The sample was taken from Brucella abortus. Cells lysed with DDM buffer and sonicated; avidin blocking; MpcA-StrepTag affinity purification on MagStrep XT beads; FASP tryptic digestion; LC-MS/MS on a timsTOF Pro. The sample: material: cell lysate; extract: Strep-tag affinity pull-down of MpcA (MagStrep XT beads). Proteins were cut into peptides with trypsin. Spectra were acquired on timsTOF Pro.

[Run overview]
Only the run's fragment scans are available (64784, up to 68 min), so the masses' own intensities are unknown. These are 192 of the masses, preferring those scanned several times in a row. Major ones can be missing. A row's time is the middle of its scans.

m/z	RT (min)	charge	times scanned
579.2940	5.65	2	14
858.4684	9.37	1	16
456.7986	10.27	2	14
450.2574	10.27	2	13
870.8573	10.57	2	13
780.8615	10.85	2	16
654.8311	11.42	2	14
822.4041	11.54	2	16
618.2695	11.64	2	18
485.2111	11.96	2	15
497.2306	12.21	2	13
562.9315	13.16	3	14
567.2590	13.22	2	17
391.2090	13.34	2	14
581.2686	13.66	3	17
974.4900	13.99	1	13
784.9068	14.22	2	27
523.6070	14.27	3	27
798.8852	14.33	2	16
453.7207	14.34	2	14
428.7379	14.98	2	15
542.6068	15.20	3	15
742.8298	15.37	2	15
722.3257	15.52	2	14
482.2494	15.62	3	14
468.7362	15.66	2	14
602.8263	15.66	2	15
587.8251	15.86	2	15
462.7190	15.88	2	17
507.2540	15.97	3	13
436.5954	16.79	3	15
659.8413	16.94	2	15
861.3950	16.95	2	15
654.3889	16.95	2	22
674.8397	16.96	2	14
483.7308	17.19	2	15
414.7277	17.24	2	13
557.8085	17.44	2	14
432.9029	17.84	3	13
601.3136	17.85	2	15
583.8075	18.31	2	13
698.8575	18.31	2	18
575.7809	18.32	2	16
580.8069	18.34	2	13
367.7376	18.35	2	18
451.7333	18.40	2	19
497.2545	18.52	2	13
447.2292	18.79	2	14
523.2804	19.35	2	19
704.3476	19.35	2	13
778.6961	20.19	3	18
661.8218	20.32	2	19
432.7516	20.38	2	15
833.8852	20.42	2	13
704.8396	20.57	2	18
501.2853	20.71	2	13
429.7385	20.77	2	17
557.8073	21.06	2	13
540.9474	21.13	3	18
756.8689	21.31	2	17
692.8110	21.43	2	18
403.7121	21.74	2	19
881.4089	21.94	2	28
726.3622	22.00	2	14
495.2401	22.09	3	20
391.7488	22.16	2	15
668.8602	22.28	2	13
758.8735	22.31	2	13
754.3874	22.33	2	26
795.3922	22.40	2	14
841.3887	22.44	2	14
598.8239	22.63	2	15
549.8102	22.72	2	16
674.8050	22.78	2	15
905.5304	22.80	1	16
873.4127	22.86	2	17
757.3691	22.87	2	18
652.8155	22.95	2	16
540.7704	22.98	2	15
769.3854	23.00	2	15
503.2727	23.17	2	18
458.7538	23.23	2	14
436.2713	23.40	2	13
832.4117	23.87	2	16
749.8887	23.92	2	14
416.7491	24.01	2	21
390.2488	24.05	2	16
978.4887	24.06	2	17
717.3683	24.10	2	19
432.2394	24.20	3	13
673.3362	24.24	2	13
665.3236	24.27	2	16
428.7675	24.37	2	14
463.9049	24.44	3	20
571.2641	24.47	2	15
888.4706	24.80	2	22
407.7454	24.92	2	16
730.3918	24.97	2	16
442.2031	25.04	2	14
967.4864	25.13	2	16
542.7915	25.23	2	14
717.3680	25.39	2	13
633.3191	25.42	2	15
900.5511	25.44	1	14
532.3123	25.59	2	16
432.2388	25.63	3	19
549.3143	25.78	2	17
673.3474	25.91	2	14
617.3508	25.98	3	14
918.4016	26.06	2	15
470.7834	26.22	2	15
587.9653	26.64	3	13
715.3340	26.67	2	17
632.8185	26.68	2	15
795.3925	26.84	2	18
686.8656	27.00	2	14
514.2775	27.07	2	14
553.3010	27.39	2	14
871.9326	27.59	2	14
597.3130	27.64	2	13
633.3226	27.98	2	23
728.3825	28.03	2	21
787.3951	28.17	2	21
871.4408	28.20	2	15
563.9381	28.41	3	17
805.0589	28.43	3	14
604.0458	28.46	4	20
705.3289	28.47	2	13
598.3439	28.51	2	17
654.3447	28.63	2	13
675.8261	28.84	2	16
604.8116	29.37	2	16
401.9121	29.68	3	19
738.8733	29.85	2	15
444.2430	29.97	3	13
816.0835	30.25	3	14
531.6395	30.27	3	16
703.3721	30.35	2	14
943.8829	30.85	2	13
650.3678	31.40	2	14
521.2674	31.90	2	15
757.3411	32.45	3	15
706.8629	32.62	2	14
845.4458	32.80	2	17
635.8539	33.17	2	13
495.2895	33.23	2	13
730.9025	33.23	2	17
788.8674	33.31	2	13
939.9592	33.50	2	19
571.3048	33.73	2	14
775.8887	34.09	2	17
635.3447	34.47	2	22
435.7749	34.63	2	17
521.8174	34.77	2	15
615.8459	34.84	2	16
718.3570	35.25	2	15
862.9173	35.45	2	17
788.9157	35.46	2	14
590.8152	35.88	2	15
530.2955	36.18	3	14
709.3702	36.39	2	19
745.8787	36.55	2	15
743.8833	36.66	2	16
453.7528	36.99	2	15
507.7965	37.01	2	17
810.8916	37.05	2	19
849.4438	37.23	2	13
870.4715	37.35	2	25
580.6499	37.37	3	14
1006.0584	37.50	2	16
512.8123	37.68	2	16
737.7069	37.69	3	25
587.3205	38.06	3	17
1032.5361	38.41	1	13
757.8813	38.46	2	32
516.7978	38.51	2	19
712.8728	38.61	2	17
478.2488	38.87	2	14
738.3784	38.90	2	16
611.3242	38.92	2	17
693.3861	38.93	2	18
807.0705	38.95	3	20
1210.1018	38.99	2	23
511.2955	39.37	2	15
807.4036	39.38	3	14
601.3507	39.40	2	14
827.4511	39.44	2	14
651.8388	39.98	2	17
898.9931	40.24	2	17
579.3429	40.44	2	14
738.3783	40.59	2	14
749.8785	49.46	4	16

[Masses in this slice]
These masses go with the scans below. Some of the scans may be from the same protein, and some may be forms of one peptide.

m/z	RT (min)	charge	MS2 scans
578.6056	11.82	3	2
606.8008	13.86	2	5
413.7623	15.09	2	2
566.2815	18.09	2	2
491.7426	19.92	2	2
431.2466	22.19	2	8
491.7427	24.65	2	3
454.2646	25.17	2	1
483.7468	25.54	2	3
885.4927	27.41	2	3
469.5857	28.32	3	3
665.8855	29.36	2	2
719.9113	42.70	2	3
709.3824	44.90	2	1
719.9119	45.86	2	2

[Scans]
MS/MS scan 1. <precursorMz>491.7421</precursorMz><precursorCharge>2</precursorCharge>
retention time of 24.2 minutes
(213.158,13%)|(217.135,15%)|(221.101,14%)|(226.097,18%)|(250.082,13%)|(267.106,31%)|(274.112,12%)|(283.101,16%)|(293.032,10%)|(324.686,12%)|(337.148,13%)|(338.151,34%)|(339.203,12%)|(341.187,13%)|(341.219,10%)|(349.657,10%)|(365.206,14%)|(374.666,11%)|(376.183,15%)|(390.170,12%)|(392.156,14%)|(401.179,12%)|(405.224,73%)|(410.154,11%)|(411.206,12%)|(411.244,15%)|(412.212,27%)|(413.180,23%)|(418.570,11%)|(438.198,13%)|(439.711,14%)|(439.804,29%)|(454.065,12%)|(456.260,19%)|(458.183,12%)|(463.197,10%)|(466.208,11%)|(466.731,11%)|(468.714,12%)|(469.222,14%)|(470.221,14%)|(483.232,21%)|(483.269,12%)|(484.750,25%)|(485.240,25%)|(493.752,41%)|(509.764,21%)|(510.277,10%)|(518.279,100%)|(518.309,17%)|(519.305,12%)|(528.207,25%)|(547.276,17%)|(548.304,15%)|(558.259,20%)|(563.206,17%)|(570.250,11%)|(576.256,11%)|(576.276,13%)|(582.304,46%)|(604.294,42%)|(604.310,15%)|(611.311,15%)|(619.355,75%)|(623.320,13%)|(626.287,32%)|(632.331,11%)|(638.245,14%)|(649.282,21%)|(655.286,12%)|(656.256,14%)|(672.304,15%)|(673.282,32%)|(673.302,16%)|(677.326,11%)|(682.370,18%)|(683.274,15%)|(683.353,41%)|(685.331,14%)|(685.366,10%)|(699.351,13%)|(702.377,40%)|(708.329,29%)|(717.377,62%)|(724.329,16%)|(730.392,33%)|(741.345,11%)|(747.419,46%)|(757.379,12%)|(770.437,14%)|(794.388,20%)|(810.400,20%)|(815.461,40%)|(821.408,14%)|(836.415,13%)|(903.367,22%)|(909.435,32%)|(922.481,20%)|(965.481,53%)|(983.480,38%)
Call: GNQTLFM[+15.9949]R, highly likely, 90%
Protein: Glucose-6-phosphate 1-dehydrogenase (zwf, Q578Q7)
Peak identities: 283.101 -> b3-NH3 | 401.179 -> b4 | 405.224 -> y3-CH4SO | 469.222 -> y3 | 483.232 -> parent-NH3^2 | 518.309 -> y4-CH4SO | 582.304 -> y4 | 619.355 -> y5-CH4SO | 683.353 -> y5 | 747.419 -> y6-CH4SO | 794.388 -> y6-NH3

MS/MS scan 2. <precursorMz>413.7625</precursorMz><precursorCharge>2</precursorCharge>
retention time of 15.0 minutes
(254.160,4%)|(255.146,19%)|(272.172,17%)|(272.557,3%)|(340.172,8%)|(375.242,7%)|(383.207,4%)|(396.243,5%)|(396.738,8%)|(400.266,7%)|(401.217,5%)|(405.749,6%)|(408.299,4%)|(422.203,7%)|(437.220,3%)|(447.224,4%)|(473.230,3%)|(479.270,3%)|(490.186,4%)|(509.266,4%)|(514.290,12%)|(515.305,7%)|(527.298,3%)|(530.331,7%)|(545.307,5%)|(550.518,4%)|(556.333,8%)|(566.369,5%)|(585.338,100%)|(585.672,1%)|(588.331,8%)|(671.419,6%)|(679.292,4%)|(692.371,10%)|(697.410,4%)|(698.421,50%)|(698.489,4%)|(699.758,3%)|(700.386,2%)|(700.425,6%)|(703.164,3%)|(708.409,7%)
Call: KLAIEPR, almost certain, 99%
Protein: Aminopeptidase P (BruAb1_1413, Q57C91)
Peak identities: 254.160 -> y2-H2O | 255.146 -> y2-NH3 | 272.172 -> y2 | 383.207 -> y3-H2O | 401.217 -> y3 | 408.299 -> b4-H2O | 585.338 -> y5 | 698.421 -> y6

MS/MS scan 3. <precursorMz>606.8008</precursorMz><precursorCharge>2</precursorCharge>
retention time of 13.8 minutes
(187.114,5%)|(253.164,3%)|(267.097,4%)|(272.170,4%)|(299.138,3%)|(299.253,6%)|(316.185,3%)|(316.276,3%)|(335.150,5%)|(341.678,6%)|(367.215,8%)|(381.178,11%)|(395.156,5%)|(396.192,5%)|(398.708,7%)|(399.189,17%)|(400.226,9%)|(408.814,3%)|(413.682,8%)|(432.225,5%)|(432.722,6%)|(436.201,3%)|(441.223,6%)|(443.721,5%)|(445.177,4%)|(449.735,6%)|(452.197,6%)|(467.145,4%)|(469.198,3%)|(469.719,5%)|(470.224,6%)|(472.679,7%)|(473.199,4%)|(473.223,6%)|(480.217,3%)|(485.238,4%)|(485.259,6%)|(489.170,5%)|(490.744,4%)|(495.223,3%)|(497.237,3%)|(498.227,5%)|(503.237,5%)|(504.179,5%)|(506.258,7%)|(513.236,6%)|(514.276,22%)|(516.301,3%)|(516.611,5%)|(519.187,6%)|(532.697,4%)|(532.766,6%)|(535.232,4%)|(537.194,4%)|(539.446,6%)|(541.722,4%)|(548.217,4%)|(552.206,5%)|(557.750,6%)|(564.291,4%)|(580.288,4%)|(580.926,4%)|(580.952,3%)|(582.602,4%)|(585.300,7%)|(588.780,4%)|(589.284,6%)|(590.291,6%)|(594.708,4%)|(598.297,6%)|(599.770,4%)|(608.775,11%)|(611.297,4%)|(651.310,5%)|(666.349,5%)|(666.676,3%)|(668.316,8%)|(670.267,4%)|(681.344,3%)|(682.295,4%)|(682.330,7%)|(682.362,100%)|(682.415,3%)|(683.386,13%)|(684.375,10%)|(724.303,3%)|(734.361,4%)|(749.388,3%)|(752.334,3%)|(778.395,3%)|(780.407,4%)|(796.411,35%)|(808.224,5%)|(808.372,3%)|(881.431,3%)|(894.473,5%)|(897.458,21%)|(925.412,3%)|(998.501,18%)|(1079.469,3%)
Call: DVTTNPANGAPR, almost certain, 99%
Protein: Aminopeptidase P (BruAb1_1413, Q57C91)
Peak identities: 272.170 -> y2 | 398.708 -> y8^2 | 399.189 -> b4-H2O | 400.226 -> y4 | 490.744 -> y10-H2O^2 | 497.237 -> y5-NH3 | 513.236 -> b5-H2O | 514.276 -> y5 | 585.300 -> y6 | 598.297 -> parent-NH3^2 | 682.295 -> b7-NH3 | 682.362 -> y7 | 796.411 -> y8 | 897.458 -> y9 | 998.501 -> y10

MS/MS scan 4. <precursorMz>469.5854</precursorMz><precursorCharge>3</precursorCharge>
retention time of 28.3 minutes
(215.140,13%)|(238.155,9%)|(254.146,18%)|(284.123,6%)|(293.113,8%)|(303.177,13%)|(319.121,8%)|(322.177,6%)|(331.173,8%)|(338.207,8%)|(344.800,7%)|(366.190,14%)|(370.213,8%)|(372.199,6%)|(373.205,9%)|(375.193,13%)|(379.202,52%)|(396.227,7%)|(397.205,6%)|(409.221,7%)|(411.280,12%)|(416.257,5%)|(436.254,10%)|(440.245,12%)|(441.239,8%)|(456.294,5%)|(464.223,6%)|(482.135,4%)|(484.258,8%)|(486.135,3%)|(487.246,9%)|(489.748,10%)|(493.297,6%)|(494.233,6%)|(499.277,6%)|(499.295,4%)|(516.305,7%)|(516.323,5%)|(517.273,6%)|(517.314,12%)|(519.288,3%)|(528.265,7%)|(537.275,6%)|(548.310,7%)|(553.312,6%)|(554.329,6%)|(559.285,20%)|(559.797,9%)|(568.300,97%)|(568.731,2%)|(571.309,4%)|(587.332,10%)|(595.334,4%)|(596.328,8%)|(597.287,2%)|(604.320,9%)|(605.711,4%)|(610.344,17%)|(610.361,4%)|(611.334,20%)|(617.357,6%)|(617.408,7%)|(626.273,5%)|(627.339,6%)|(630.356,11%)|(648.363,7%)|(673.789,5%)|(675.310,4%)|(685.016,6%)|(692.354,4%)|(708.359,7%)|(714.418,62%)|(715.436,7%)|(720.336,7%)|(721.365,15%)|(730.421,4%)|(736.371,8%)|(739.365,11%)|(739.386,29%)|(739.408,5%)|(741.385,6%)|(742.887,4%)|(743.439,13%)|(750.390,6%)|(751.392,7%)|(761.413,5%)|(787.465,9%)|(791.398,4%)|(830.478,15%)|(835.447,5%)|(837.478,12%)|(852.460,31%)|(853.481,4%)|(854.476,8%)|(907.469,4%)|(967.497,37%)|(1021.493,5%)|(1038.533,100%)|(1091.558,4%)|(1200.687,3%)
Call: LSAPADLEGHLGAR, almost certain, 99%
Protein: Aminopeptidase P (BruAb1_1413, Q57C91)
Peak identities: 254.146 -> b3-H2O | 284.123 -> int(PAD) | 303.177 -> y3 | 379.202 -> y11^3 | 397.205 -> int(PADL) | 416.257 -> y4 | 440.245 -> b5 | 484.258 -> y9^2 | 487.246 -> b10-H2O^2 | 537.275 -> b6-H2O | 553.312 -> y5 | 559.285 -> y11-H2O^2 | 568.300 -> y11^2 | 610.344 -> y6 | 721.365 -> y7-H2O | 739.386 -> y7 | 835.447 -> y8-NH3 | 852.460 -> y8 | 967.497 -> y9 | 1021.493 -> y10-NH3 | 1038.533 -> y10

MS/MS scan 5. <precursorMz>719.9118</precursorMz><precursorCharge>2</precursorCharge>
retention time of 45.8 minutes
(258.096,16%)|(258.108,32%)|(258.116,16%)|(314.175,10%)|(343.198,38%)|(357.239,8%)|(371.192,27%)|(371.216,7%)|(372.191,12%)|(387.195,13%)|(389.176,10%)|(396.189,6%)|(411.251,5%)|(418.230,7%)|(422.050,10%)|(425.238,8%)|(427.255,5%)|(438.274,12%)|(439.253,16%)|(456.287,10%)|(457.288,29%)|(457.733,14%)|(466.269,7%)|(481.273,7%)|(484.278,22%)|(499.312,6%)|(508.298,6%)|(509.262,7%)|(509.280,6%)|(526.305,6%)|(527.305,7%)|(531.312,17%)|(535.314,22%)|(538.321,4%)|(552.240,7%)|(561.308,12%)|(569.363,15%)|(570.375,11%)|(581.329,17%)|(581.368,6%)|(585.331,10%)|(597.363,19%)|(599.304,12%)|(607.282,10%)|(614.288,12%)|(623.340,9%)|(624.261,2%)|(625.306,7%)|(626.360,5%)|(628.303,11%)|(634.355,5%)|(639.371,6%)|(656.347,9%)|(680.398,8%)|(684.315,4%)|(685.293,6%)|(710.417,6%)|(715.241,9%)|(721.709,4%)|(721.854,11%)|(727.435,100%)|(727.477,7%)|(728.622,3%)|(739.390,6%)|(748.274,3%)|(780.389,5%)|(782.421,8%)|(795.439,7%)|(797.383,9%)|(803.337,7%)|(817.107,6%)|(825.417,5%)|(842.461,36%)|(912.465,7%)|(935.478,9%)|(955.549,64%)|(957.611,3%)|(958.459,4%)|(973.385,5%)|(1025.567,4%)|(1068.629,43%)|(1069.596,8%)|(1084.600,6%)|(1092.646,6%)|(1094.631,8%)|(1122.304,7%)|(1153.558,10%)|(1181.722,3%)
Call: GEAILLDPVLAAEK, almost certain, 99%
Protein: Aminopeptidase P (BruAb1_1413, Q57C91)
Peak identities: 258.108 -> b3 | 343.198 -> a4 | 371.192 -> b4 | 418.230 -> y4 | 425.238 -> int(LDPV) | 427.255 -> int(EAIL) | 439.253 -> int(LLDP) | 466.269 -> b5-H2O | 484.278 -> b5 | 526.305 -> y10-NH3^2 | 531.312 -> y5 | 569.363 -> a6 | 581.329 -> int(PVLAAE) | 597.363 -> b6 | 710.417 -> y7-NH3 | 727.435 -> y7 | 842.461 -> y8 | 955.549 -> y9 | 1068.629 -> y10 | 1181.722 -> y11

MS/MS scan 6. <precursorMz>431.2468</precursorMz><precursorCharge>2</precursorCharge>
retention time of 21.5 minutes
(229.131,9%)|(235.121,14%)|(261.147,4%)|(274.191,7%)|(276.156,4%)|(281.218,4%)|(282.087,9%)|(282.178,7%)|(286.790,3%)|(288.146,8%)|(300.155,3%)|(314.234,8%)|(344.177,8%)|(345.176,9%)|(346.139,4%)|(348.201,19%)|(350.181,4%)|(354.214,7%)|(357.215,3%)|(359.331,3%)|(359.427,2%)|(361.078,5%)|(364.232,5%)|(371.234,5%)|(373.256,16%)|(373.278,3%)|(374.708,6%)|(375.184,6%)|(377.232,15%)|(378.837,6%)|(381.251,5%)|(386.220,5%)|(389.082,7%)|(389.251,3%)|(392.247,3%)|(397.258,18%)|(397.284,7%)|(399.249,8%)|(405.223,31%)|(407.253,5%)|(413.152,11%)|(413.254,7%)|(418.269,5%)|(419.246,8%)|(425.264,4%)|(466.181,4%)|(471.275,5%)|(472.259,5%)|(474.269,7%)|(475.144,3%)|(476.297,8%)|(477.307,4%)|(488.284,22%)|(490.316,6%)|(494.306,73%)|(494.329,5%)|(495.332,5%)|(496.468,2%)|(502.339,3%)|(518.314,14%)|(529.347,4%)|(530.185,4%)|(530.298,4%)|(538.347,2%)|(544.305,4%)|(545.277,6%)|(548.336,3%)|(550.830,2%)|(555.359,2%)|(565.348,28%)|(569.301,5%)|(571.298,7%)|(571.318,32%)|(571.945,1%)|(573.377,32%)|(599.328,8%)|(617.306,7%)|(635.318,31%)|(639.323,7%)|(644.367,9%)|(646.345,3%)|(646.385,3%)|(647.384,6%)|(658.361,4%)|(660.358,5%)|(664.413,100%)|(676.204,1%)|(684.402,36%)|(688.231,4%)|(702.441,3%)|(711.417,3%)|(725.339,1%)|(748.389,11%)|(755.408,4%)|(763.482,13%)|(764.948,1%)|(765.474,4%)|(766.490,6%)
Call: LIM[+15.9949]DVVR, highly likely, 90%
Protein: Glucose-6-phosphate 1-dehydrogenase (zwf, Q578Q7)
Peak identities: 274.191 -> y2 | 373.256 -> y3 | 374.708 -> y6^2 | 399.249 -> parent-CH4SO^2 | 488.284 -> y4 | 571.318 -> y5-CH4SO | 617.306 -> y5-H2O | 635.318 -> y5 | 684.402 -> y6-CH4SO | 748.389 -> y6

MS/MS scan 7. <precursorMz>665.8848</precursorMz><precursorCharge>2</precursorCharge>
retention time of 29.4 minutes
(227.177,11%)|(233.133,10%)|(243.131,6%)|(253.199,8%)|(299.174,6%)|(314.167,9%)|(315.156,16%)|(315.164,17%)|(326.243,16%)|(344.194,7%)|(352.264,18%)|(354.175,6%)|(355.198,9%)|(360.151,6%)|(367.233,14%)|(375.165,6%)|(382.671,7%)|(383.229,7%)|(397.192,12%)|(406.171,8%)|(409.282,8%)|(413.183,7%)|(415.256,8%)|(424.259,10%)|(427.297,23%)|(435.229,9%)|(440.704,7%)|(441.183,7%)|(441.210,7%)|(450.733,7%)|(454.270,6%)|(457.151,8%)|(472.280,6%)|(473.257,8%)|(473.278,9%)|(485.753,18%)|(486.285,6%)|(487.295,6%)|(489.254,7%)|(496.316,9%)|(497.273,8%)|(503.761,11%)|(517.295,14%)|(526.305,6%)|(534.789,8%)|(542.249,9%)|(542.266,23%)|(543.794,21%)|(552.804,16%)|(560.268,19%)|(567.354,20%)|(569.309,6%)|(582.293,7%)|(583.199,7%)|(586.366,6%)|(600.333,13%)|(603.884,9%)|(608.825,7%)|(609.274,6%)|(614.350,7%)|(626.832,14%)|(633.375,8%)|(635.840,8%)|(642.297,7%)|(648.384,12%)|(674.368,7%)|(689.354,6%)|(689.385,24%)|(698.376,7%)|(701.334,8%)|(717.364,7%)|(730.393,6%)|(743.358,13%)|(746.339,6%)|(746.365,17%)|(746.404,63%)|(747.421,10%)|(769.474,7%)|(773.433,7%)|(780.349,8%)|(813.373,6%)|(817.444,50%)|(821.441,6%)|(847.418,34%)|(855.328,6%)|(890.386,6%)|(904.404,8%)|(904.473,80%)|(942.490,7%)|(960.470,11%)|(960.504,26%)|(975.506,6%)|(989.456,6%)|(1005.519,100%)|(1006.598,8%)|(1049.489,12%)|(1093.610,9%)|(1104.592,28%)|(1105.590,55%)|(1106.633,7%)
Call: LIVTSAGGSVIEGK, highly likely, 90%
Protein: Aminopeptidase P (BruAb1_1413, Q57C91)
Peak identities: 227.177 -> b2 | 315.164 -> y3-H2O | 326.243 -> b3 | 409.282 -> b4-H2O | 427.297 -> b4 | 496.316 -> b5-H2O | 543.794 -> y12-H2O^2 | 552.804 -> y12^2 | 567.354 -> b6-H2O | 600.333 -> y13-H2O^2 | 614.350 -> y6-H2O | 689.385 -> y7 | 746.404 -> y8 | 817.444 -> y9 | 904.473 -> y10 | 1005.519 -> y11 | 1104.592 -> y12

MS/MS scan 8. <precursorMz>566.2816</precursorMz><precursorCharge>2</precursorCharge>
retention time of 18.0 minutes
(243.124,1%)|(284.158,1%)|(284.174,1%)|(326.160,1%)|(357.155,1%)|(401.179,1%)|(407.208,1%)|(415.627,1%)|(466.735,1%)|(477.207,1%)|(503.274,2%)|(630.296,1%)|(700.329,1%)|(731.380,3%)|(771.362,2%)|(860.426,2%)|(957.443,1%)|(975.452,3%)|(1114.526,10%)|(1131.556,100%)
Call: RDEVEAAWR, highly likely, 90%
Protein: Glucose-6-phosphate 1-dehydrogenase (zwf, Q578Q7)
Peak identities: 401.179 -> b3 | 503.274 -> y4 | 700.329 -> b6 | 731.380 -> y6 | 771.362 -> b7 | 860.426 -> y7 | 957.443 -> b8 | 975.452 -> y8 | 1131.556 -> parent

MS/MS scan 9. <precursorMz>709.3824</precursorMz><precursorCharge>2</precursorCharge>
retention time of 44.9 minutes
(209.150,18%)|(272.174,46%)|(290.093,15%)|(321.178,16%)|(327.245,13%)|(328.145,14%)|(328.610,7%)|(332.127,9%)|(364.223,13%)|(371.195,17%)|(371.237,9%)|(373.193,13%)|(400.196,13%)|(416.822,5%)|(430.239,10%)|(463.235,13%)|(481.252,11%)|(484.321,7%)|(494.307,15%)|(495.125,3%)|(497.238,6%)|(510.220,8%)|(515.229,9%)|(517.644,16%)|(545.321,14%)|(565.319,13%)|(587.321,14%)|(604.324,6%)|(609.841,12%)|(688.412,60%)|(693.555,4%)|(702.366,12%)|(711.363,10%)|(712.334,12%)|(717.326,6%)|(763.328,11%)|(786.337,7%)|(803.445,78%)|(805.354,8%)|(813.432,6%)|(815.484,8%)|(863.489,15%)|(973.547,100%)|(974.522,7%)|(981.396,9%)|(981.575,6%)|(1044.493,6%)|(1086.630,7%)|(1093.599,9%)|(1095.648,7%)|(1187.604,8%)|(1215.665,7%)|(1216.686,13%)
Call: MAELGLDGFLVPR, almost certain, 99%
Protein: Aminopeptidase P (BruAb1_1413, Q57C91)
Peak identities: 272.174 -> y2 | 332.127 -> b3 | 371.195 -> int(AELG) | 371.237 -> y3 | 484.321 -> y4 | 688.412 -> y6 | 712.334 -> b7-H2O | 803.445 -> y7 | 973.547 -> y9 | 1086.630 -> y10 | 1215.665 -> y11

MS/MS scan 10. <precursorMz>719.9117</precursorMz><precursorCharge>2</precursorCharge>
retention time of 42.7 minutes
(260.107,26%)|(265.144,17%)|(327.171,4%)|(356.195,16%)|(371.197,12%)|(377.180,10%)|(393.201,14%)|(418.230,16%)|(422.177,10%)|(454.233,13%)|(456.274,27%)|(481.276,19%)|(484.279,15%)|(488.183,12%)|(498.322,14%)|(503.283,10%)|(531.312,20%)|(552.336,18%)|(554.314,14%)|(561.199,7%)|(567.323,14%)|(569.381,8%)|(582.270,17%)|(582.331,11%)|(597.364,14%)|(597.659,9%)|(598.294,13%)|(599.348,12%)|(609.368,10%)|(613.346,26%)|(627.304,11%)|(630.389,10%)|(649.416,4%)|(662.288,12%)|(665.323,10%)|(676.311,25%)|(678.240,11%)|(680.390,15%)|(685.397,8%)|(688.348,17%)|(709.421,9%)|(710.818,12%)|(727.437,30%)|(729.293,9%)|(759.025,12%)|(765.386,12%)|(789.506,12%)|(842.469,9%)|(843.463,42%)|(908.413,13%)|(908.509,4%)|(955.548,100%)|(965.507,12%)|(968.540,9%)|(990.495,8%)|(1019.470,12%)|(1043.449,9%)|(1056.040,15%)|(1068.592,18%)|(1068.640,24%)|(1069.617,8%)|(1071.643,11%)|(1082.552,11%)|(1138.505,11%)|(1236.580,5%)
The same precursor as scan 5, but 3 min earlier. Shared peaks include that scan's b5, b6, y4, y5, y7, y8, y9 and y10.
Call: GEAILLDPVLAAEK, almost certain, 99%
Protein: Aminopeptidase P (BruAb1_1413, Q57C91)
Peak identities: 371.197 -> b4 | 418.230 -> y4 | 484.279 -> b5 | 531.312 -> y5 | 597.364 -> b6 | 613.346 -> y6-NH3 | 630.389 -> y6 | 709.421 -> y7-H2O | 727.437 -> y7 | 842.469 -> y8 | 908.509 -> b9 | 955.548 -> y9 | 1068.640 -> y10

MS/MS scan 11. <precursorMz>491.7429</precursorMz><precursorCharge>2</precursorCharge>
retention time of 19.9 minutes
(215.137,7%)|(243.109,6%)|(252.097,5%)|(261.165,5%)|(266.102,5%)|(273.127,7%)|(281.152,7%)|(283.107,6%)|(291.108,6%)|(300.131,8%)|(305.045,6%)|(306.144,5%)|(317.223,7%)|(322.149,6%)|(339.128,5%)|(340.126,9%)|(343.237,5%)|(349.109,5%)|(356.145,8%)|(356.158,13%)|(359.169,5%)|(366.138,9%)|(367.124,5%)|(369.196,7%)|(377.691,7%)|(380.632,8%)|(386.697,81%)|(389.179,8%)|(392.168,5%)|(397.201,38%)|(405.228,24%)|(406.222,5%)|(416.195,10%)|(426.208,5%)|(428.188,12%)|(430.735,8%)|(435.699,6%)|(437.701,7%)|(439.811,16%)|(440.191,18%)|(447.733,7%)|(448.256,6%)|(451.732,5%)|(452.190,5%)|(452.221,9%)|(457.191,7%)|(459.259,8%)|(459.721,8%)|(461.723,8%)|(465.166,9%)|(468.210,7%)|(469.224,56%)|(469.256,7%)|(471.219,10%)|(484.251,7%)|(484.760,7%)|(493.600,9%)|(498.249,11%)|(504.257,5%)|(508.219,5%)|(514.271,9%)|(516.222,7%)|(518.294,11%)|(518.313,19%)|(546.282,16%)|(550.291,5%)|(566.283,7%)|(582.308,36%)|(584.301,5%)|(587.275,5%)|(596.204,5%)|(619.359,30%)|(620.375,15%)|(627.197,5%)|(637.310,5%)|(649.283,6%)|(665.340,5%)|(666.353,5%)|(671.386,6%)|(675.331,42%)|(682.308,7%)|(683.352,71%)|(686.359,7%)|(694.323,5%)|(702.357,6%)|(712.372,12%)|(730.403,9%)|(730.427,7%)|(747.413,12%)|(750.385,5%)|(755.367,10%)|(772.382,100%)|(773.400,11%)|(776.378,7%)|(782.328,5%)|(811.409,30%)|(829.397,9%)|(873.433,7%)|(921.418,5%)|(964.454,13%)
Same precursor as scan 1, but 4 min earlier. The peaks in common include scan 1's y3, y4 and y5.
Call: GNQTLFM[+15.9949]R, almost certain, 99%
Protein: Glucose-6-phosphate 1-dehydrogenase (zwf, Q578Q7)
Peak identities: 283.107 -> b3-NH3 | 300.131 -> b3 | 322.149 -> y2 | 397.201 -> y6-H2O^2 | 405.228 -> y3-CH4SO | 452.190 -> y3-NH3 | 469.224 -> y3 | 514.271 -> b5 | 518.313 -> y4-CH4SO | 582.308 -> y4 | 619.359 -> y5-CH4SO | 665.340 -> y5-H2O | 683.352 -> y5 | 747.413 -> y6-CH4SO | 811.409 -> y6

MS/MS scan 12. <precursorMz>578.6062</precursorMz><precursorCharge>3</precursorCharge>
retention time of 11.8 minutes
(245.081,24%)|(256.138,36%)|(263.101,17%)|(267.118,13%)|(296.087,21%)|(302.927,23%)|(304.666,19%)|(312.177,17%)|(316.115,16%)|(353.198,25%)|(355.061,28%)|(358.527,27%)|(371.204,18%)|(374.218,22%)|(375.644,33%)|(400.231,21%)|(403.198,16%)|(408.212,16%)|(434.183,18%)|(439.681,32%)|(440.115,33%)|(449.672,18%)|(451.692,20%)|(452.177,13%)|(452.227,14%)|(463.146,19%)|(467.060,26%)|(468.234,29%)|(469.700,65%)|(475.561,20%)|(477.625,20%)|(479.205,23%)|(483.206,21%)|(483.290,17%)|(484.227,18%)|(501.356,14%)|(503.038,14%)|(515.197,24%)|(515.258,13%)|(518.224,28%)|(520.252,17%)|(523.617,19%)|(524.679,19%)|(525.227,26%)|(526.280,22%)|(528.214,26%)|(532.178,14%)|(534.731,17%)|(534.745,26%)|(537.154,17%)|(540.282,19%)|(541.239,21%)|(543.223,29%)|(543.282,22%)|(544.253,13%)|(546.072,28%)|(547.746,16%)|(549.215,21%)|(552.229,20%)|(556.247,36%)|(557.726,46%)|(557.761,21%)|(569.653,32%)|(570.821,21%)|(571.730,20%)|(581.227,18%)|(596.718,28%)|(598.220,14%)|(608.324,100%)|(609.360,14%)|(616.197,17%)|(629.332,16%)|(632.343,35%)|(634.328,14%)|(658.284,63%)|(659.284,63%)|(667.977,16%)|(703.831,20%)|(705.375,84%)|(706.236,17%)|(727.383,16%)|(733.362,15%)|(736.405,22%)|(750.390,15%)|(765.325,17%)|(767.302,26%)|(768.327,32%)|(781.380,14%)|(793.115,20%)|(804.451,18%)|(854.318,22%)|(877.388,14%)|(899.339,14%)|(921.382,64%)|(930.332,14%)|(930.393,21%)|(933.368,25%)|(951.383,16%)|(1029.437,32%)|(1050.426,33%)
Call: ADEHQGEYVPPHAQR, almost certain, 99%
Protein: Aminopeptidase P (BruAb1_1413, Q57C91)
Peak identities: 256.138 -> y4^2 | 304.666 -> y5^2 | 316.115 -> b3 | 353.198 -> y6^2 | 374.218 -> y3 | 375.644 -> b7-NH3^2 | 581.227 -> b5 | 608.324 -> y5 | 705.375 -> y6 | 767.302 -> b7 | 804.451 -> y7 | 1029.437 -> b9

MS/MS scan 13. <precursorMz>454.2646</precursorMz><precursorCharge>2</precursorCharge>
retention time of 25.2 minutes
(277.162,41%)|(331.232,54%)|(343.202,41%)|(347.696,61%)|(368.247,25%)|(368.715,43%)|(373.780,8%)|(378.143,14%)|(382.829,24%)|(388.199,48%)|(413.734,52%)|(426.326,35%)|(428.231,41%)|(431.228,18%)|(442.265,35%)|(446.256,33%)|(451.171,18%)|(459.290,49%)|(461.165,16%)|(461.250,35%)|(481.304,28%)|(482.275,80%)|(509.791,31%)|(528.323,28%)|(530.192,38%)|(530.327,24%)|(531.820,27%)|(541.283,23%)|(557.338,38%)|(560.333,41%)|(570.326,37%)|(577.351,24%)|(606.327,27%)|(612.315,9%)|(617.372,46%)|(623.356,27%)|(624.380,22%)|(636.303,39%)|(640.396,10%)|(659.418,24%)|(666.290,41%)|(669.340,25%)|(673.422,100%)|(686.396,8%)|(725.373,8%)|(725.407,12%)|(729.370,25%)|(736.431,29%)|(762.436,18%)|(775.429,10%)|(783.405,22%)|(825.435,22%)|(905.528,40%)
Call: AYLTQLAK, almost certain, 98%
Protein: Aminopeptidase P (BruAb1_1413, Q57C91)
Peak identities: 331.232 -> y3 | 431.228 -> b4-H2O | 442.265 -> y4-NH3 | 459.290 -> y4 | 560.333 -> y5 | 673.422 -> y6

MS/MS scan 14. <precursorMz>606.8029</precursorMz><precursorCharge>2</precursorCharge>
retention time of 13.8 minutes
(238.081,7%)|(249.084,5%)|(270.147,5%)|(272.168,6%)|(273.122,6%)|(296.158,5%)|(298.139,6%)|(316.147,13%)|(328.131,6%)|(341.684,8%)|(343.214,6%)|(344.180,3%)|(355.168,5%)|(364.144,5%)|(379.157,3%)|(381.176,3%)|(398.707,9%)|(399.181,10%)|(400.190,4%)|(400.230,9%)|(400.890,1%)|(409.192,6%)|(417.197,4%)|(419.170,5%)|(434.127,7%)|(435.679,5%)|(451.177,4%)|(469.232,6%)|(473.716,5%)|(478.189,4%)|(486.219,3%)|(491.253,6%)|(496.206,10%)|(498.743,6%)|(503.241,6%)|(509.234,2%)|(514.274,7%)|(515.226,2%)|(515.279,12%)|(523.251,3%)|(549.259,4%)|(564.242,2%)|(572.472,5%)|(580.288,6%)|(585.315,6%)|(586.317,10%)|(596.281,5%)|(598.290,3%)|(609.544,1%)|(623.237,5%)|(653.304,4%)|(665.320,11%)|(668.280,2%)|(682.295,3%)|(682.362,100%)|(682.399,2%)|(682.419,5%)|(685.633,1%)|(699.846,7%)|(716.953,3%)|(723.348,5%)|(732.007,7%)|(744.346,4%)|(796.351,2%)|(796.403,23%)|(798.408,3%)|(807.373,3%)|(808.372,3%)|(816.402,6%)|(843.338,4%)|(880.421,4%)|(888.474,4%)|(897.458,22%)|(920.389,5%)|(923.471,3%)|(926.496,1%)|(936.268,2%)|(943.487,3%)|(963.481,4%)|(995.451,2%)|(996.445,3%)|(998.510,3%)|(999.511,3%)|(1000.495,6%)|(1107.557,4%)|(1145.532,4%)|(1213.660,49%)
Same precursor as scan 3 and at about the same time. Shared peaks include that scan's y2, y4, y5, y7, y8, y8^2, y9 and y10.
Call: DVTTNPANGAPR, almost certain, 99%
Protein: Aminopeptidase P (BruAb1_1413, Q57C91)
Peak identities: 272.168 -> y2 | 298.139 -> b3-H2O | 316.147 -> b3 | 341.684 -> y7^2 | 343.214 -> y3 | 398.707 -> y8^2 | 399.181 -> b4-H2O | 400.230 -> y4 | 417.197 -> b4 | 514.274 -> y5 | 585.315 -> y6 | 598.290 -> parent-NH3^2 | 682.295 -> b7-NH3 | 682.362 -> y7 | 796.351 -> b8-NH3 | 796.403 -> y8 | 880.421 -> y9-NH3 | 897.458 -> y9 | 998.510 -> y10 | 999.511 -> y10+i

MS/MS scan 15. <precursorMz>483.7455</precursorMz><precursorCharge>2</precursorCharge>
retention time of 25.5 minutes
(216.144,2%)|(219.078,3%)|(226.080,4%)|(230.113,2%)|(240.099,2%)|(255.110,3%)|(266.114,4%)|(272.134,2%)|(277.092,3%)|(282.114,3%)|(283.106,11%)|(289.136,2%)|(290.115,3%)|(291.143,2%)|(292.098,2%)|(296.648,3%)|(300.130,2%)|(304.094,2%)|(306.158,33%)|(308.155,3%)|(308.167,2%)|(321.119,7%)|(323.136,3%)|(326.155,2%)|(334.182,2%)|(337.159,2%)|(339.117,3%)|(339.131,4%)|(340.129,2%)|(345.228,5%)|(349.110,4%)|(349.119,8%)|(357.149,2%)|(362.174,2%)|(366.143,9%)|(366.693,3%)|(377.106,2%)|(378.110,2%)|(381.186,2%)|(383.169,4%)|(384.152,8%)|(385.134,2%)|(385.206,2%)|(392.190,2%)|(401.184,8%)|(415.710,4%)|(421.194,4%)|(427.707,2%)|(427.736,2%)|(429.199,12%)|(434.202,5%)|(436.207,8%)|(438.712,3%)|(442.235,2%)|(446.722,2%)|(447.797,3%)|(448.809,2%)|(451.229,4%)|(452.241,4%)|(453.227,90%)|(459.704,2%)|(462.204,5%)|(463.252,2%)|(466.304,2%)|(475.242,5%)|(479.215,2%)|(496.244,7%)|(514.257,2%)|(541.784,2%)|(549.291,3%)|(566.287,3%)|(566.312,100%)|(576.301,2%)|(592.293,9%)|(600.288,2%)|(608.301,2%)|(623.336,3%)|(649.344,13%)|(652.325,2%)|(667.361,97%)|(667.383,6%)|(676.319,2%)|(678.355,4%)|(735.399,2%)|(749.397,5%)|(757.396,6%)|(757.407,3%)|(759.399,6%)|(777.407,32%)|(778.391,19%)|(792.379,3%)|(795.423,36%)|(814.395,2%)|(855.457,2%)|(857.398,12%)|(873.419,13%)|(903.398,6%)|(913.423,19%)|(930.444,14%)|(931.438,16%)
Compared with scan 1, the neutral mass is about 15.99 Da lighter. Recurring here: that scan's b4. Shifted by that mass: scan 1's y3 to 453.227, y4 to 566.312, y5 to 667.361.
Call: GNQTLFMR, almost certain, 99%
Protein: Glucose-6-phosphate 1-dehydrogenase (zwf, Q578Q7)
Peak identities: 230.113 -> int(QT) | 272.134 -> a3 | 283.106 -> b3-NH3 | 289.136 -> y2-NH3 | 300.130 -> b3 | 306.158 -> y2 | 334.182 -> y5^2 | 383.169 -> b4-H2O | 384.152 -> b4-NH3 | 401.184 -> b4 | 436.207 -> y3-NH3 | 446.722 -> y7-NH3^2 | 453.227 -> y3 | 496.244 -> b5-H2O | 514.257 -> b5 | 549.291 -> y4-NH3 | 566.312 -> y4 | 649.344 -> y5-H2O | 667.361 -> y5 | 777.407 -> y6-H2O | 778.391 -> y6-NH3 | 792.379 -> b7 | 795.423 -> y6

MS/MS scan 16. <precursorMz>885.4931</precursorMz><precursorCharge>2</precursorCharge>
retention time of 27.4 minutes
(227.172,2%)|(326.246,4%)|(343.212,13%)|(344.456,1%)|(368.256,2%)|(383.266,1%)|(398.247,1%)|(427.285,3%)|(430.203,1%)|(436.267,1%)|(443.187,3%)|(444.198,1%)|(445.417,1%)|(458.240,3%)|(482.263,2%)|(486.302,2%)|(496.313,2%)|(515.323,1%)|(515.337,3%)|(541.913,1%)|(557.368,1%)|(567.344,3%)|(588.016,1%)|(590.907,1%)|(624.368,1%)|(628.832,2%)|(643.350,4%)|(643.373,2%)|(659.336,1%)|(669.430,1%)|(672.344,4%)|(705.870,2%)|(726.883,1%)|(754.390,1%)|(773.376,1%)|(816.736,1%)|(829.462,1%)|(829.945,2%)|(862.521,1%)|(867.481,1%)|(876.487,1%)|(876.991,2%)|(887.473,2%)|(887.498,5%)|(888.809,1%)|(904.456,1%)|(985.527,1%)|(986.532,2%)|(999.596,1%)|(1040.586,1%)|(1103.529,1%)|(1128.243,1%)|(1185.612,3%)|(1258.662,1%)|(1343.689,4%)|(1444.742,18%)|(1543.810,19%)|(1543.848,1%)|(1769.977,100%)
Compared with scan 7, this peptide measures about 439.22 Da heavier. The peaks in common include scan 7's b2 and b3. Moved by the same mass: that scan's y8 to 1185.612 (y12 here), y10 to 1343.689 (y14 here), y11 to 1444.742 (y15 here), y12 to 1543.810 (y16 here).
Call: LIVTSAGGSVIEGKDPAR, highly likely, 90%
Protein: Aminopeptidase P (BruAb1_1413, Q57C91)
Peak identities: 227.172 -> b2 | 326.246 -> b3 | 343.212 -> y3 | 427.285 -> b4 | 458.240 -> y4 | 496.313 -> b5-H2O | 567.344 -> b6-H2O | 624.368 -> b7-H2O | 628.832 -> y13^2 | 643.350 -> y6 | 672.344 -> y14^2 | 705.870 -> b15-NH3^2 | 754.390 -> y7-H2O | 867.481 -> b10-H2O | 876.487 -> parent-H2O^2 | 876.991 -> parent-NH3^2 | 1185.612 -> y12 | 1343.689 -> y14 | 1444.742 -> y15 | 1543.810 -> y16 | 1769.977 -> parent

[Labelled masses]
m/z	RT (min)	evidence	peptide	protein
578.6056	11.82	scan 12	ADEHQGEYVPPHAQR	Aminopeptidase P (Q57C91)
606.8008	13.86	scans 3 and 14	DVTTNPANGAPR	Aminopeptidase P (Q57C91)
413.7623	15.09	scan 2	KLAIEPR	Aminopeptidase P (Q57C91)
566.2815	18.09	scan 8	RDEVEAAWR	zwf
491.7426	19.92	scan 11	GNQTLFM[+15.9949]R	zwf
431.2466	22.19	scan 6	LIM[+15.9949]DVVR	zwf
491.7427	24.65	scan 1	GNQTLFM[+15.9949]R	zwf
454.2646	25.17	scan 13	AYLTQLAK	Aminopeptidase P (Q57C91)
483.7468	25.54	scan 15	GNQTLFMR	zwf
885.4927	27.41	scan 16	LIVTSAGGSVIEGKDPAR	Aminopeptidase P (Q57C91)
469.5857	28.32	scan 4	LSAPADLEGHLGAR	Aminopeptidase P (Q57C91)
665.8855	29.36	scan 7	LIVTSAGGSVIEGK	Aminopeptidase P (Q57C91)
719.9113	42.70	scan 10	GEAILLDPVLAAEK	Aminopeptidase P (Q57C91)
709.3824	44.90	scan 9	MAELGLDGFLVPR	Aminopeptidase P (Q57C91)
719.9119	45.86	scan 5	GEAILLDPVLAAEK	Aminopeptidase P (Q57C91)

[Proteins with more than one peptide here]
- Scans 1, 6, 8, 11 and 15: 3 peptides of Glucose-6-phosphate 1-dehydrogenase (zwf, Q578Q7). These scans cover residues 424-447 of its 491 residues.
- Scans 2, 3, 4, 5, 7, 9, 10, 12, 13, 14 and 16: 9 peptides of Aminopeptidase P (BruAb1_1413, Q57C91). These scans cover residues 7-18, 26-53, 243-271, 275-288 and 291-308 of its 608 residues.